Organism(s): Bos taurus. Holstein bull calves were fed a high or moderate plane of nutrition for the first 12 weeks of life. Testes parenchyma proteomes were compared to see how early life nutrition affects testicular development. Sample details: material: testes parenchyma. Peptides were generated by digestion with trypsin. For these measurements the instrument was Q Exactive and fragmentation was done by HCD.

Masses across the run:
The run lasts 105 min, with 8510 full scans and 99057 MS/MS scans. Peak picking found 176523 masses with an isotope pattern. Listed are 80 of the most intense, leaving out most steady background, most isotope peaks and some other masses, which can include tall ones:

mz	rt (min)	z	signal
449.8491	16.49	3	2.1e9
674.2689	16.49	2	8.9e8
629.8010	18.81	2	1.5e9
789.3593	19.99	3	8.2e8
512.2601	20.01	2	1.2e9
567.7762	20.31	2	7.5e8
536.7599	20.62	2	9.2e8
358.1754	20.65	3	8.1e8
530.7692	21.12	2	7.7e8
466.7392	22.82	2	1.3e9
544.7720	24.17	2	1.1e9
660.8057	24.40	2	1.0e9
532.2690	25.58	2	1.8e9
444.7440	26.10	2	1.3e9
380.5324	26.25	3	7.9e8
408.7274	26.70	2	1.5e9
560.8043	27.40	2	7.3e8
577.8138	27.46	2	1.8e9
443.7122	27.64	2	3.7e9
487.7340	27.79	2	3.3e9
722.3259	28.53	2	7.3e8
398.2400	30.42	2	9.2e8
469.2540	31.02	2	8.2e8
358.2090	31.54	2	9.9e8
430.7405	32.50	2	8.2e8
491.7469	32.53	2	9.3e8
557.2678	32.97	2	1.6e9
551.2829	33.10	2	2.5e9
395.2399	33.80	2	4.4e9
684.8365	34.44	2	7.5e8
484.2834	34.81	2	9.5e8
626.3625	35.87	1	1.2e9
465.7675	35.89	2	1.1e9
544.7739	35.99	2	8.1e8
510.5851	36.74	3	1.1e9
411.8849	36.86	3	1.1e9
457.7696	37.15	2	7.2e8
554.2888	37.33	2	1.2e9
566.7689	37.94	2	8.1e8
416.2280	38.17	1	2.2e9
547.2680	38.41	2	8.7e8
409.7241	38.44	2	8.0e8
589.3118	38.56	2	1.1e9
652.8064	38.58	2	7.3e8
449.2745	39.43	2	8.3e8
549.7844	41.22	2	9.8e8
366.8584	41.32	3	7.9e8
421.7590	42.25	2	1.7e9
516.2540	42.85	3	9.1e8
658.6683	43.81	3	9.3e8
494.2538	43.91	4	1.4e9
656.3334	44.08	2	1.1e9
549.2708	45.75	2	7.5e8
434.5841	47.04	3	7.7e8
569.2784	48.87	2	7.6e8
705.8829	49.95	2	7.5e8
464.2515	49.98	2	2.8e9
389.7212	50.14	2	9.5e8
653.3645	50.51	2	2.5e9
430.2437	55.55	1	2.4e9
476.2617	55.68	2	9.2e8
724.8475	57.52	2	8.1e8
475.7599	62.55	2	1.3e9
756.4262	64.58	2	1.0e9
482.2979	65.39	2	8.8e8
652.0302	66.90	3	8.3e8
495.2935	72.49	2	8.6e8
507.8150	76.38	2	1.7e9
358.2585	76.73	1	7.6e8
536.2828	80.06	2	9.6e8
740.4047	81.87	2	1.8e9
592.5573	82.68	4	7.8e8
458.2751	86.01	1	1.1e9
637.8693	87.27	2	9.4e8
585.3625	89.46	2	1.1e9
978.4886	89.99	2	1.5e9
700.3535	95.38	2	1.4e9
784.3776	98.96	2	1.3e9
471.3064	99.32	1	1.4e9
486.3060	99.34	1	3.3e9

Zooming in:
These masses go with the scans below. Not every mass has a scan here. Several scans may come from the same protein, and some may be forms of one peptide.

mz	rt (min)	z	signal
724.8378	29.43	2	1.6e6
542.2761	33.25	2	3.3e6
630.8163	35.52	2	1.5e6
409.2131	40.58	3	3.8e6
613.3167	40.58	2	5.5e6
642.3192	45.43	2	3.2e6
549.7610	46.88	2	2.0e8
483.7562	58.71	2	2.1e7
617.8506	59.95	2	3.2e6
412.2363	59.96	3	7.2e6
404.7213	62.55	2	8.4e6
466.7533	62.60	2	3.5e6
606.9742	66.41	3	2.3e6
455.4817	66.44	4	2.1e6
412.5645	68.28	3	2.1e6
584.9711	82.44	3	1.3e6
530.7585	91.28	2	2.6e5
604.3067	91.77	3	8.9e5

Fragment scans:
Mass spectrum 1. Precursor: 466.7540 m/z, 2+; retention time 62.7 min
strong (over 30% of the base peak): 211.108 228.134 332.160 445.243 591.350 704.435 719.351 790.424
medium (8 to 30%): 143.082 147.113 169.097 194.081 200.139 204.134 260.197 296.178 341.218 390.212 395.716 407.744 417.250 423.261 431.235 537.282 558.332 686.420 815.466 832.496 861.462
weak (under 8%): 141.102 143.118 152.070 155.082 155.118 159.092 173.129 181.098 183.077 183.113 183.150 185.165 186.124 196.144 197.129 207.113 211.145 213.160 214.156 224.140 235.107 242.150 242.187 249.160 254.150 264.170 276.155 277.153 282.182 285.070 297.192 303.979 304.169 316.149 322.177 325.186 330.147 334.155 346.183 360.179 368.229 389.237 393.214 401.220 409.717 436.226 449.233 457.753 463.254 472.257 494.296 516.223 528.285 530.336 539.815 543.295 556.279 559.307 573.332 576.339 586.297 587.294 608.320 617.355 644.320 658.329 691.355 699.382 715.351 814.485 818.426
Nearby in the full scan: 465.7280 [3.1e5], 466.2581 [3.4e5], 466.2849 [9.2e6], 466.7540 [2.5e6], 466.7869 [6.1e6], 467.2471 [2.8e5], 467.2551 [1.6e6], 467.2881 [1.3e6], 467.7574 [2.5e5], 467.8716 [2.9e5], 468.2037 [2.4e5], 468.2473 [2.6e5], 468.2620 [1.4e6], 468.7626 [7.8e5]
Assignment: AAVT(-h2o)AFWGK, probable, 90%
Explained peaks: 790.424: y7; 431.235: y8^2+; 395.716: y7^2+; 390.212: y3; 537.282: y4; 147.113: y1; 861.462: y8; 204.134: y2; 143.082: b2; 608.320: y5; 159.092: immonium W; 214.156: a3; 297.192: a4; 691.355: y6; 224.140: b3-H2O; 401.220: internal VT(-h2o)AF; 186.124: y2-H2O; 242.150: b3; 543.295: b6; 254.150: internal AVT(-h2o); 346.183: y6^2+; 325.186: b4

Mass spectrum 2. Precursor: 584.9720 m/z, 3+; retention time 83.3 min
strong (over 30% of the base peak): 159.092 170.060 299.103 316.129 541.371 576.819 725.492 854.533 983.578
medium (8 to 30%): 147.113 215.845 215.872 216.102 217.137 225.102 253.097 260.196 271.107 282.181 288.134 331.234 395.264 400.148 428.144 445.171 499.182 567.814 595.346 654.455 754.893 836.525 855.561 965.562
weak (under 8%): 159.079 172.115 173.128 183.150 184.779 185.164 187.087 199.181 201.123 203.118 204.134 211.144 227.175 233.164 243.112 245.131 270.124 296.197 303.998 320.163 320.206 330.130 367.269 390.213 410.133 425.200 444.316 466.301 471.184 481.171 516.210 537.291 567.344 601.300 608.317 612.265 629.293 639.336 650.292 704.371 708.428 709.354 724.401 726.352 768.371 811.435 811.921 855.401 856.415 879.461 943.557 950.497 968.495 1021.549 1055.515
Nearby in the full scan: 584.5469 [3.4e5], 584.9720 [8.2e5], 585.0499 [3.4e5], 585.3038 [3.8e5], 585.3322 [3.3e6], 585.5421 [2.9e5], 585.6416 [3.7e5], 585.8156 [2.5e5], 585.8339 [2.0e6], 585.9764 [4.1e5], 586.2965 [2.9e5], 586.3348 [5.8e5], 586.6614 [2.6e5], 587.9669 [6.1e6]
Relative to scan 1, the neutral mass is about 820.40 Da heavier. The peaks in common include scan 1's y1, y2, y3, y4 and y5.
Assignment: MLTAEEKAAVTAFWGK, probable, 90%
Explained peaks: 159.092: immonium W; 217.137: a2; 147.113: y1; 754.893: y14^2+; 709.354: y6; 204.134: y2; 950.497: y9; 390.213: y3; 856.415: b8-H2O; 245.131: b2; 811.435: y15^2+; 608.317: y5; 704.371: y13^2+; 879.461: y8; 537.291: y4
Another precursor seems to contribute: WEEAIPLALK (2+, m/z 585.33): 260.196: y2; 316.129: b2; 331.234: y3; 444.316: y4; 445.171: b3; 516.210: b4; 541.371: y5; 629.293: b5; 654.455: y6; 725.492: y7; 854.533: y8; 983.578: y9

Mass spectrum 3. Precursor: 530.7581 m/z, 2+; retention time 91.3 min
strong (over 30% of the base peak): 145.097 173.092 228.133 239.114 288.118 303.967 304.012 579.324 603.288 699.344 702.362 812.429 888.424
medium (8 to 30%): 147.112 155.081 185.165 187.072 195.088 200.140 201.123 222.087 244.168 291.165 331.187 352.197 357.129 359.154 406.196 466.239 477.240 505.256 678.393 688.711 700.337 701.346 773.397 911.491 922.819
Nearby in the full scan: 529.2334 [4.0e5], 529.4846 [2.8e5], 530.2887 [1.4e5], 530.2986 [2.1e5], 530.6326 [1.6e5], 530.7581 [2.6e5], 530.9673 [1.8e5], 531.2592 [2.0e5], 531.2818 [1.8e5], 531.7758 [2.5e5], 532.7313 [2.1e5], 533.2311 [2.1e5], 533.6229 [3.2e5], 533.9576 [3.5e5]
Assignment: TADAVMNNPK, confident, 99%
Explained peaks: 145.097: a2; 888.424: y8; 603.288: y5; 702.362: y6; 173.092: b2; 288.118: b3; 147.112: y1; 773.397: y7; 244.168: y2; 359.154: b4; 187.072: internal AD; 155.081: b2-H2O

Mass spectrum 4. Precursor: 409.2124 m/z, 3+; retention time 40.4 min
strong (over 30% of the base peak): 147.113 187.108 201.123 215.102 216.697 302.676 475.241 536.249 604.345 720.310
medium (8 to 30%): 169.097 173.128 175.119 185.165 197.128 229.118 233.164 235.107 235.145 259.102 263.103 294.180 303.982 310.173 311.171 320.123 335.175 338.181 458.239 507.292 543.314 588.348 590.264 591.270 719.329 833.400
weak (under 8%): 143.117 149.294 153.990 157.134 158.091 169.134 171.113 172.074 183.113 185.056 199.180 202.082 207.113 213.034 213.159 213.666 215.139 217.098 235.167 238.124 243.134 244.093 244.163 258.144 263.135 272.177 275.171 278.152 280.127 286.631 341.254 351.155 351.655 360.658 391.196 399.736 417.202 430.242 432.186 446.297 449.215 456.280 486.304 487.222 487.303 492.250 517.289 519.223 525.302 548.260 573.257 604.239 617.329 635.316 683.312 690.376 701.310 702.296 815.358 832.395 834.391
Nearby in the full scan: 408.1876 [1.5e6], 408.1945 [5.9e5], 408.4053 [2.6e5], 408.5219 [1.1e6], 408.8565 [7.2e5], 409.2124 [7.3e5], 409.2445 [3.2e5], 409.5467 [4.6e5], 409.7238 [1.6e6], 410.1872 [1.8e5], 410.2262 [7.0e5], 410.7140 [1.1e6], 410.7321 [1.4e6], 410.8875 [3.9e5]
Assignment: KVLDSFSNGMK, probable, 90%
Explained peaks: 536.249: y5; 147.113: y1; 543.314: b5; 335.175: y3; 525.302: b5-H2O; 456.280: b4; 449.215: y4; 683.312: y6; 341.254: b3; 432.186: y4-NH3; 519.223: y5-NH3; 690.376: b6; 278.152: y2

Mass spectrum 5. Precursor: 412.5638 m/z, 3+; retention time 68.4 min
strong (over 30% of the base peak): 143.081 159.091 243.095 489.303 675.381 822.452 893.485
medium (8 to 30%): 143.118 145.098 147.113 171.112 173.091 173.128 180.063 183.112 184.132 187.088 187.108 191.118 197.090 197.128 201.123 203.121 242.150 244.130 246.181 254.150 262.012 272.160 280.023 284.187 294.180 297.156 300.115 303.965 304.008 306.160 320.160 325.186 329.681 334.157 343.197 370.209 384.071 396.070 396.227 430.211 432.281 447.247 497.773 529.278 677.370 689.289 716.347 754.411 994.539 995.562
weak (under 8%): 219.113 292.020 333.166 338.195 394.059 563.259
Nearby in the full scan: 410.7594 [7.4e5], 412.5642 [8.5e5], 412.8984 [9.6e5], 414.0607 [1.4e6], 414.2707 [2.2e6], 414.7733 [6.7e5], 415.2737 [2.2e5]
Compared with scan 1, this peptide measures about 303.18 Da heavier. Shared peaks include scan 1's b2, b3 and y1. Moved by the same mass, divided by the ion's charge: scan 1's y6 to 994.539 (y8 here), y6^2+ to 497.773 (y8^2+ here).
Assignment: AAVTAFWGK(cm)VK, likely, 75%
Explained peaks: 489.303: y4; 675.381: y5; 159.091: immonium W; 822.452: y6; 893.485: y7; 143.081: b2; 173.091: internal TA; 145.098: internal TA-CO; 254.150: internal AVT-H2O; 994.539: y8; 143.118: internal AV-CO; 244.130: internal GK(cm); 183.112: internal VT-H2O; 173.128: internal VT-CO; 201.123: internal VT; 147.113: y1; 343.197: b4; 246.181: y2; 497.773: y8^2+; 529.278: internal WGK(cm)V; 191.118: internal AF-CO; 325.186: b4-H2O; 320.160: internal TAF; 171.112: internal AV; 447.247: y7^2+; 329.681: y5-NH3^2+; 242.150: b3; 396.227: b5-H2O; 430.211: internal WGK(cm); 432.281: y3; 334.157: internal FW; 272.160: internal AVT; 306.160: internal FW-CO; 338.195: y5^2+; 219.113: internal AF

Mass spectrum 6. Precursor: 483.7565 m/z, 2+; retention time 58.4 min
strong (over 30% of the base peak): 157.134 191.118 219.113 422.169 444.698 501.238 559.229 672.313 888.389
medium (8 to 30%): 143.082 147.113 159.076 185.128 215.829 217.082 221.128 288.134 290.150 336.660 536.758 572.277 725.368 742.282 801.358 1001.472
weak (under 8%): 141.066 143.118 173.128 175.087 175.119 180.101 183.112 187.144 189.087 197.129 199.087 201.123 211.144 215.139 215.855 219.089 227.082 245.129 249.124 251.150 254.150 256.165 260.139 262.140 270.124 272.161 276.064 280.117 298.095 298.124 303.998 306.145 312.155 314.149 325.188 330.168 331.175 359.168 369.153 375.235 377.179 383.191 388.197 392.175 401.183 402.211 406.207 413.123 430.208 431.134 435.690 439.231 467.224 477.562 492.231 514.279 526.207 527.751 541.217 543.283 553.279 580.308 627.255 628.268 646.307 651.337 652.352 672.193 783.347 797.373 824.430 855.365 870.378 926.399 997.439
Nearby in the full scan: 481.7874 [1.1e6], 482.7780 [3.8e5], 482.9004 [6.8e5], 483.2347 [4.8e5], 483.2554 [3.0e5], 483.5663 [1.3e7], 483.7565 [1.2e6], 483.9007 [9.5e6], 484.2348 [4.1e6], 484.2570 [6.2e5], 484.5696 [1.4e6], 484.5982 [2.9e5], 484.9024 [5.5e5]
Assignment: AAVTAFW(ox)GK, unlikely, 35%
Explained peaks: 143.082: b2; 147.113: y1; 725.368: y6; 388.197: y3-H2O; 439.231: y8-H2O^2+; 824.430: y7; 553.279: y4; 325.188: b4-H2O; 406.207: y3

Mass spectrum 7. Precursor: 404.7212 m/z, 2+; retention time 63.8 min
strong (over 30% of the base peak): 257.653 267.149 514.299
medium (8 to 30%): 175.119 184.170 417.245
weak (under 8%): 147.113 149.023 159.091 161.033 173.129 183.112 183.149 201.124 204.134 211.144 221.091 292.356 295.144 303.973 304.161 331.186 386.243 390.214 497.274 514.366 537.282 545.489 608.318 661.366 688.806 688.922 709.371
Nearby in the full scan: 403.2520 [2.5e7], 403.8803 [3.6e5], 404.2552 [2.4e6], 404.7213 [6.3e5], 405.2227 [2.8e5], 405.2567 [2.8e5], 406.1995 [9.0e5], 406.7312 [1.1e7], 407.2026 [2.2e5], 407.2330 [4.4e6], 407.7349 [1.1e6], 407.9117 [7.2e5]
Compared with scan 2, the neutral mass is about 944.47 Da lighter. Recurring here: scan 2's y1, y2, y3, y4, y5 and y6.
Assignment: VTAFWGK, probable, 90%
Explained peaks: 173.129: a2; 709.371: y6; 608.318: y5; 390.214: y3; 147.113: y1; 204.134: y2; 159.091: immonium W; 537.282: y4; 201.124: b2; 183.112: b2-H2O

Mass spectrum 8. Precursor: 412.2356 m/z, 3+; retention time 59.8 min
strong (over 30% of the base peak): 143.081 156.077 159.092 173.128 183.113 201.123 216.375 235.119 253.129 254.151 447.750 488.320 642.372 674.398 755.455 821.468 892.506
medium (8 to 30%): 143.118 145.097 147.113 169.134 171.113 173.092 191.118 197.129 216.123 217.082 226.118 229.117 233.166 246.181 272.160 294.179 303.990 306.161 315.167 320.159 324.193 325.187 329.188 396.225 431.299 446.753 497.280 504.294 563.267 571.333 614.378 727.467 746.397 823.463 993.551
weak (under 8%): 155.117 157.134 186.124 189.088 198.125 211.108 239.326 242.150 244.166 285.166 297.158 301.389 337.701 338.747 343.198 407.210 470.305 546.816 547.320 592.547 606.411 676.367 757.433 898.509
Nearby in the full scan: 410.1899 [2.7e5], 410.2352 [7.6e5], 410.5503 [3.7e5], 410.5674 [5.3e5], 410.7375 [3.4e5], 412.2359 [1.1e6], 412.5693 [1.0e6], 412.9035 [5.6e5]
Relative to scan 1, the neutral mass is about 302.19 Da heavier. Shared peaks include that scan's b2, b3 and y1. Moved by the same mass, divided by the ion's charge: scan 1's y6 to 993.551 (y8 here), y6^2+ to 497.280 (y8^2+ here), y7^2+ to 546.816 (y9^2+ here).
Assignment: AAVTAFWGK(cam)VK, probable, 90%
Explained peaks: 674.398: y5; 488.320: y4; 821.468: y6; 159.092: immonium W; 143.081: b2; 892.506: y7; 254.151: internal AVT-H2O; 147.113: y1; 993.551: y8; 497.280: y8^2+; 325.187: b4-H2O; 446.753: y7^2+; 431.299: y3; 329.188: y5-NH3^2+; 396.225: b5-H2O; 272.160: internal AVT; 320.159: internal TAF; 246.181: y2; 547.320: y9^2+ iso1; 337.701: y5^2+; 546.816: y9^2+; 343.198: b4; 470.305: y4-H2O; 242.150: b3

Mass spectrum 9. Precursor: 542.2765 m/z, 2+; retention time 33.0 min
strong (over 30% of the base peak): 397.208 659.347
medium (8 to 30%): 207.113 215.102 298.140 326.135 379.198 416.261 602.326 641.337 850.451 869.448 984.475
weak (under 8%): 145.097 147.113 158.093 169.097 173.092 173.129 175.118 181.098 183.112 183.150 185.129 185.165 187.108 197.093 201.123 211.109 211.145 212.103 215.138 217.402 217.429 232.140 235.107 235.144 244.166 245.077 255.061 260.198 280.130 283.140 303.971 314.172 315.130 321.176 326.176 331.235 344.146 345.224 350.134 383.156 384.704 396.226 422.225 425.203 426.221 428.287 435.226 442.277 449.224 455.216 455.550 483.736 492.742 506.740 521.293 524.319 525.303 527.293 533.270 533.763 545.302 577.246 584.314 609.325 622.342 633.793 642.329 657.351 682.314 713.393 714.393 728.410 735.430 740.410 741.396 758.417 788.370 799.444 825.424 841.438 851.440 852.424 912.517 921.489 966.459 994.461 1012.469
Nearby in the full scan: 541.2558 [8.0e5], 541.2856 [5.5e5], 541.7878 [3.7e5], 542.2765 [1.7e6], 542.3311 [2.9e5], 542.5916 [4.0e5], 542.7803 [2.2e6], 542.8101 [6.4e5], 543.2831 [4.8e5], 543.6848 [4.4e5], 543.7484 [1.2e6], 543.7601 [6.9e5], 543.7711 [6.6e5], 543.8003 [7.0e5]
Assignment: VDE(-h2o)VGGEALGR, probable, 90%
Explained peaks: 659.347: y7; 397.208: a4; 869.448: y9; 326.135: b3; 298.140: a3; 602.326: y6; 641.337: y7-H2O; 416.261: y4; 215.102: b2; 984.475: y10; 232.140: y2; 187.108: a2; 492.742: y10^2+; 345.224: y3; 483.736: y10-H2O^2+; 758.417: y8; 533.270: precursor-H2O^2+; 740.410: y8-H2O; 175.118: y1; 183.112: internal E(-h2o)V-CO; 425.203: b4; 545.302: y5; 527.293: y5-H2O; 584.314: y6-H2O; 321.176: y7-H2O^2+; 197.093: b2-H2O; 315.130: internal GGEA; 741.396: y8-NH3; 383.156: internal DE(-h2o)VG; 314.172: internal EAL; 966.459: y10-H2O; 435.226: y9^2+; 851.440: y9-H2O; 211.109: internal E(-h2o)V; 426.221: y9-H2O^2+; 185.129: internal AL; 158.093: y1-NH3; 533.763: precursor-NH3^2+

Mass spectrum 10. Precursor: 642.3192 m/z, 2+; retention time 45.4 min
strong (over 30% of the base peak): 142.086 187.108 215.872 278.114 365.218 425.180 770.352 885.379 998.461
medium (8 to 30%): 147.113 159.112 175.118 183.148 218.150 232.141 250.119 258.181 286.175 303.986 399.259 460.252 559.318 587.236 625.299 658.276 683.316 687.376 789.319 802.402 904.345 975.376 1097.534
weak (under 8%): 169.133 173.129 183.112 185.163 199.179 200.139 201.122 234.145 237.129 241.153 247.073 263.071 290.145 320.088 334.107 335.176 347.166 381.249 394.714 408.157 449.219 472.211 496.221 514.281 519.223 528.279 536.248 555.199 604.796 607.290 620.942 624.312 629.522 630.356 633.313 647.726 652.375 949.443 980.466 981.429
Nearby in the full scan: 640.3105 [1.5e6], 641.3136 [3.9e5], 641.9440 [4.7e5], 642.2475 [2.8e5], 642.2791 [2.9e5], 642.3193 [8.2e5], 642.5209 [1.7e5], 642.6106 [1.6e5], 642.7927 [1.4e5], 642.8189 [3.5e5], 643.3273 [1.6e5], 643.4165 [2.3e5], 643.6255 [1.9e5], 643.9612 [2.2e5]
Relative to scan 4, the neutral mass is about 58.01 Da heavier. Recurring here: scan 4's y1, y3, y4, y5 and y6. Moved by the same mass: scan 4's b3 to 399.259, b4 to 514.281.
Assignment: K(cm)VLDSFSNGMK, likely, 75%
Explained peaks: 998.461: y9; 885.379: y8; 770.352: y7; 147.113: y1; 159.112: a1; 1097.534: y10; 258.181: a2; 286.175: b2; 399.259: b3; 683.316: y6; 633.313: precursor-H2O^2+; 381.249: b3-H2O; 514.281: b4; 335.176: y3; 536.248: y5; 449.219: y4; 980.466: y9-H2O; 981.429: y9-NH3; 519.223: y5-NH3

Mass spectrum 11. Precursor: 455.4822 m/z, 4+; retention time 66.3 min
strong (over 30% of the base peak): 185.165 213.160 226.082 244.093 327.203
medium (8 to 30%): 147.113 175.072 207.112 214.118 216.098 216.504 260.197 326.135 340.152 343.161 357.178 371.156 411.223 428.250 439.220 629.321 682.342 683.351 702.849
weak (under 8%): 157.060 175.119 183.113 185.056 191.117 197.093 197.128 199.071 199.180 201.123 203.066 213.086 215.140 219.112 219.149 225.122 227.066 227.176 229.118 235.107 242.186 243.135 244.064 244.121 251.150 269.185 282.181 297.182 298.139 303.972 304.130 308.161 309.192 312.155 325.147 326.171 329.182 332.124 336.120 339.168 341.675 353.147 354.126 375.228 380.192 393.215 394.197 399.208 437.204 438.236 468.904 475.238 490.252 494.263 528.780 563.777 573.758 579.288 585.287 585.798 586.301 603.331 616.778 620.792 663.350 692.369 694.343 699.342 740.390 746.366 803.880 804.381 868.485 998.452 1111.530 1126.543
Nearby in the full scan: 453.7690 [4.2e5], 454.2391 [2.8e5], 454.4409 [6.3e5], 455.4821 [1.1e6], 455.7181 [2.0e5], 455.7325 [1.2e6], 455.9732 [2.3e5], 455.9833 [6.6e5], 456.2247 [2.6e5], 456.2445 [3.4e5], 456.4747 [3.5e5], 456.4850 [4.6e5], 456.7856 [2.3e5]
Assignment: VLDSFSNGMKHLDDLK, confident, 99%
Explained peaks: 185.165: a2; 213.160: b2; 260.197: y2; 629.321: y11^2+; 147.113: y1; 702.849: y12^2+; 746.366: y13^2+; 586.301: y5-NH3; 740.390: y6; 804.381: y14^2+ iso1; 603.331: y5; 585.798: y10^2+; 528.780: y9^2+; 694.343: y12-NH3^2+; 803.880: y14^2+; 242.186: y2-H2O; 375.228: y3; 868.485: y7; 490.252: y4; 468.904: y12^3+; 620.792: y11-NH3^2+

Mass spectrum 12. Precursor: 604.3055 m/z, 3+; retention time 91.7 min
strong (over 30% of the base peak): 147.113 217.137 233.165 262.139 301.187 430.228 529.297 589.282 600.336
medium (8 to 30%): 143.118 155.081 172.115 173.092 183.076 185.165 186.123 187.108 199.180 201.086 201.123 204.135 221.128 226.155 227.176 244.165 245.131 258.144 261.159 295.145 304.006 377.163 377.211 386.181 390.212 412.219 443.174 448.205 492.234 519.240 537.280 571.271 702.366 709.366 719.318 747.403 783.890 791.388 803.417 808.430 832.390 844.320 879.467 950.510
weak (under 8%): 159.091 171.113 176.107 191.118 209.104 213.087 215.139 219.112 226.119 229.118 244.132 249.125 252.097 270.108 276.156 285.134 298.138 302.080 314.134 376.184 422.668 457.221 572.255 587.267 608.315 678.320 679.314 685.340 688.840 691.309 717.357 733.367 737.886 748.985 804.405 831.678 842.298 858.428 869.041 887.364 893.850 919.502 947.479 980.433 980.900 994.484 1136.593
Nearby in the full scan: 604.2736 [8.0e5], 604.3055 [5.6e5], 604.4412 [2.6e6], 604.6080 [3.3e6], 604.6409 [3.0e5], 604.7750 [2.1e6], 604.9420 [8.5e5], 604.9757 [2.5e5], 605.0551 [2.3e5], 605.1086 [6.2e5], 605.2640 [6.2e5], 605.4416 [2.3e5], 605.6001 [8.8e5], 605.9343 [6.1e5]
Compared with scan 2, the neutral mass is about 58.00 Da heavier. The peaks in common include that scan's y1, y2, y3, y4, y5, y6, y8 and y9.
Assignment: (ac)-M(ox)LTAEEKAAVTAFWGK, probable, 90%
Explained peaks: 147.113: y1; 950.510: y9; 709.366: y6; 187.108: y2-NH3; 390.212: y3; 808.430: y7; 879.467: y8; 386.181: b3-H2O; 537.280: y4; 186.123: y2-H2O; 204.135: y2; 159.091: immonium W; 608.315: y5; 804.405: b14^2+; 376.184: a3

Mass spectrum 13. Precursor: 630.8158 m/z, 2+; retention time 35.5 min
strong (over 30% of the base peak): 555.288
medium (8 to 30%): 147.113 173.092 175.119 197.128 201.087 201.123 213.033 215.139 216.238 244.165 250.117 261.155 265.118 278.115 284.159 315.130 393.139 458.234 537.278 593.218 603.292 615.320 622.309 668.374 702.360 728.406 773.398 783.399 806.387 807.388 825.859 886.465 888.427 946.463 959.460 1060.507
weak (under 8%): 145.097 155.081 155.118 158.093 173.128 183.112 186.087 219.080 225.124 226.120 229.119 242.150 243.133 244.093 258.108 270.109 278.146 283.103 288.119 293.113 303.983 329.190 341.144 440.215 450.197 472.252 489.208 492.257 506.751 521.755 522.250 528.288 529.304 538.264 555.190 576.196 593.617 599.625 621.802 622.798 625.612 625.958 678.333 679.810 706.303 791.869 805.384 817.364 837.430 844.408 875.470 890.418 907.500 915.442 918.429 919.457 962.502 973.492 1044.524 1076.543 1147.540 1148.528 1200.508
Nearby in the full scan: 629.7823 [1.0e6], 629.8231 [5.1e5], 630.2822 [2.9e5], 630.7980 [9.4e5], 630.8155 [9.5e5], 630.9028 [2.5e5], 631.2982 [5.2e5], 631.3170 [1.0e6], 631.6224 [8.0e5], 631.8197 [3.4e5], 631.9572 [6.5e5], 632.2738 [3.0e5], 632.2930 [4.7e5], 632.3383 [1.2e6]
Compared with scan 3, the neutral mass is about 200.12 Da heavier. Recurring here: that scan's y1, y2, y5, y6, y7 and y8.
Assignment: LSTADAVMNNPK, confident, 99%
Explained peaks: 888.427: y8; 603.292: y5; 702.360: y6; 1060.507: y10; 773.398: y7; 201.123: b2; 959.460: y9; 284.159: b3-H2O; 244.165: y2; 147.113: y1; 622.309: precursor-NH3^2+; 173.128: a2; 472.252: y4; 1147.540: y11; 521.755: y10-H2O^2+; 522.250: y10-NH3^2+; 183.112: b2-H2O; 270.109: internal TAD-H2O; 258.108: internal ADA; 288.119: internal TAD

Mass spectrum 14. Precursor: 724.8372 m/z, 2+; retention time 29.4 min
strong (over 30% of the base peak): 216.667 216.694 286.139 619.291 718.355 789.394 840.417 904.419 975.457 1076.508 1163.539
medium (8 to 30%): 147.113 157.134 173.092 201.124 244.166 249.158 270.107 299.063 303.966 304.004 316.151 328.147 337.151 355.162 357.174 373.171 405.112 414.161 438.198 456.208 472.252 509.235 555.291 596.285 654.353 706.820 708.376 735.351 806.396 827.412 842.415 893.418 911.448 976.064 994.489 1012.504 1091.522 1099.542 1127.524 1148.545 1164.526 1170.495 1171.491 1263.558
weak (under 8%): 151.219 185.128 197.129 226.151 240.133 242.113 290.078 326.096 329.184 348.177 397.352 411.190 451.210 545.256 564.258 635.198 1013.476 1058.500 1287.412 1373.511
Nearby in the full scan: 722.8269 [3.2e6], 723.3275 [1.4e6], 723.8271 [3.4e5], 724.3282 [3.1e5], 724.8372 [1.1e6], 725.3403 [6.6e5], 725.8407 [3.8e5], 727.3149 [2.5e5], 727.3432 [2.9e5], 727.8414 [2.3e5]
Relative to scan 13, the neutral mass is about 188.04 Da heavier. Shared peaks include scan 13's y1, y2 and y4.
Assignment: GDLSTADAVM(ox)NNPK, confident, 99%
Explained peaks: 904.419: y8; 975.457: y9; 1076.508: y10; 619.291: y5; 789.394: y7; 718.355: y6; 286.139: b3; 840.417: y8-CH4SO; 1163.539: y11; 244.166: y2; 1012.504: y10-CH4SO; 1099.542: y11-CH4SO; 316.151: internal DLS; 355.162: b4-H2O; 147.113: y1; 373.171: b4; 201.124: internal LS; 555.291: y5-CH4SO; 472.252: y4; 456.208: b5-H2O; 173.092: internal TA; 654.353: y6-CH4SO; 357.174: internal ADAV; 545.256: b6; 1058.500: y10-H2O

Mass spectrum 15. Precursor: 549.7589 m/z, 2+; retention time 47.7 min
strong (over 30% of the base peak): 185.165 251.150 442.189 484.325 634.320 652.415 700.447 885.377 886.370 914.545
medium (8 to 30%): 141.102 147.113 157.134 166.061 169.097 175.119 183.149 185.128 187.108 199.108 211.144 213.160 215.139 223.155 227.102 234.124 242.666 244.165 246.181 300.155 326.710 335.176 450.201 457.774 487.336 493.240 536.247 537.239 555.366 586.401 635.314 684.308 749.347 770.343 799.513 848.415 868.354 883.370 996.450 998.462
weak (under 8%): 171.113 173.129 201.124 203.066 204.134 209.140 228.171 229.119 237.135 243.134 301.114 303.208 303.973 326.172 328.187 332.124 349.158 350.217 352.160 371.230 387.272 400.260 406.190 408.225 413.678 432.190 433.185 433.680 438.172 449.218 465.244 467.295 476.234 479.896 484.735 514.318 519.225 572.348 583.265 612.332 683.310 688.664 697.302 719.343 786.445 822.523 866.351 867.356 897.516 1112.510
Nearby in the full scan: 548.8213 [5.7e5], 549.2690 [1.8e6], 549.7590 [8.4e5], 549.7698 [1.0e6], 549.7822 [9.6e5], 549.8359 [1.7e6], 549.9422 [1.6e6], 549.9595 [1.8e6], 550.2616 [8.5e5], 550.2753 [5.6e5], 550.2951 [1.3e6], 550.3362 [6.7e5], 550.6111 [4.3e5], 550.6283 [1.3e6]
Assignment: VLDSFSNGMK isolated at M+1, possible, 60%; alternatively VLDSFSN(deam)GMK, unlikely, 25%
A deamidated peptide is hard to tell from a heavier isotope of the unmodified one.
Explained peaks for the leading candidate: 185.165: a2; 885.377: y8; 213.160: b2; 770.343: y7; 147.113: y1; 998.462: y9; 335.176: y3; 868.354: y8-NH3; 536.247: y5; 684.308: y6 iso1; 683.310: y6; 867.356: y8-H2O; 328.187: b3; 449.218: y4; 519.225: y5-NH3; 432.190: y4-NH3

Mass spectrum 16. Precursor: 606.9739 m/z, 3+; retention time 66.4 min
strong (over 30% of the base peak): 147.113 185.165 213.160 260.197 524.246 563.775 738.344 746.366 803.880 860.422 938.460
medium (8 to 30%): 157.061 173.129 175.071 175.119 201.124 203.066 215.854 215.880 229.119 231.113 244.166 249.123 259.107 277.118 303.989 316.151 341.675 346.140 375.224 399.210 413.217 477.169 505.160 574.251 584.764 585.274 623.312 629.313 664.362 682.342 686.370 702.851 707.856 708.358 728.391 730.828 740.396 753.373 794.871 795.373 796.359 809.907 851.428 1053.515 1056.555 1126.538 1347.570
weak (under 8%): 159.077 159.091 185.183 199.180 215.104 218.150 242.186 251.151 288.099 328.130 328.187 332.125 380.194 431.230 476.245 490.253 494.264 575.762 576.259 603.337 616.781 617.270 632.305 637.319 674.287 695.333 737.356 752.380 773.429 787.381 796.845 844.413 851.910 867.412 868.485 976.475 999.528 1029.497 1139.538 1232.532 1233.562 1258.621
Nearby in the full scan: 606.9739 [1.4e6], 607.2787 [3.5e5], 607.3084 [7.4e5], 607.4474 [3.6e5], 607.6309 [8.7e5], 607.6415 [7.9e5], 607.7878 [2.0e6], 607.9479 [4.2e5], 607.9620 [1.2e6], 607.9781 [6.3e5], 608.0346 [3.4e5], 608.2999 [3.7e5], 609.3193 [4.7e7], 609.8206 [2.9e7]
The same neutral mass as scan 11, at another charge and at about the same time. The peaks in common include that scan's y4, y5, y6, y7, y11^2+, y12^2+, y13^2+ and y14^2+.
Assignment: VLDSFSNGMKHLDDLK, confident, 99%
Explained peaks: 185.165: a2; 803.880: y14^2+; 260.197: y2; 860.422: y15^2+; 147.113: y1; 213.160: b2; 746.366: y13^2+; 740.396: y6; 795.373: y14-NH3^2+; 375.224: y3; 629.313: y11^2+; 702.851: y12^2+; 316.151: internal LDS; 1056.555: y9; 794.871: y14-H2O^2+; 328.187: b3; 868.485: y7; 490.253: y4; 851.910: y15-NH3^2+; 242.186: y2-H2O; 603.337: y5; 737.356: y13-H2O^2+; 999.528: y8
Another precursor seems to contribute: EFSIDVGYER (2+, m/z 607.79): 175.119: y1; 277.118: b2; 524.246: y4; 623.312: y5; 738.344: y6; 851.428: y7; 938.460: y8

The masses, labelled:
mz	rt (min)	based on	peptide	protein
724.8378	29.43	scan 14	GDLSTADAVM(ox)NNPK	HBB (or a close relative)
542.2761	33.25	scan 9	VDE(-h2o)VGGEALGR	HBB (or a close relative)
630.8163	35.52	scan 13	LSTADAVMNNPK	HBB (or a close relative)
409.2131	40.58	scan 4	KVLDSFSNGMK	HBB (or a close relative)
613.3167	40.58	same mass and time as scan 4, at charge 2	KVLDSFSNGMK	HBB (or a close relative)
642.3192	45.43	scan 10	K(cm)VLDSFSNGMK (uncertain)	HBB (or a close relative), if the peptide is right
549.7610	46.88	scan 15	VLDSFSNGMK isolated at M+1 (uncertain)	HBB (or a close relative)
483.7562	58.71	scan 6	AAVTAFW(ox)GK (only a guess)	HBB (or a close relative), if the peptide is right
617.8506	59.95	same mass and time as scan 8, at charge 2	AAVTAFWGK(cam)VK	HBB (or a close relative)
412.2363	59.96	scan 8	AAVTAFWGK(cam)VK	HBB (or a close relative)
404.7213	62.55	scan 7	VTAFWGK	HBB (or a close relative)
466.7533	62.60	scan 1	AAVT(-h2o)AFWGK	HBB (or a close relative)
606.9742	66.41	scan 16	VLDSFSNGMKHLDDLK	HBB (or a close relative)
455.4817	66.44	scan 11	VLDSFSNGMKHLDDLK	HBB (or a close relative)
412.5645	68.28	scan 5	AAVTAFWGK(cm)VK (uncertain)	HBB (or a close relative), if the peptide is right
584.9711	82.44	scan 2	MLTAEEKAAVTAFWGK	HBB (or a close relative)
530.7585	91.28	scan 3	TADAVMNNPK	HBB (or a close relative)
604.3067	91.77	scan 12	(ac)-M(ox)LTAEEKAAVTAFWGK	HBB (or a close relative)

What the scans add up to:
- Scans 1, 2, 3, 4, 7, 8, 9, 11, 12, 13, 14, 15 and 16: 11 peptides of Hemoglobin subunit beta (HBB, P02070). These scans cover residues 1-29, 45-58 and 65-81 of its 145 residues. 1 of the peptides could also come from a close relative. Scans 5, 6 and 10 may belong here too.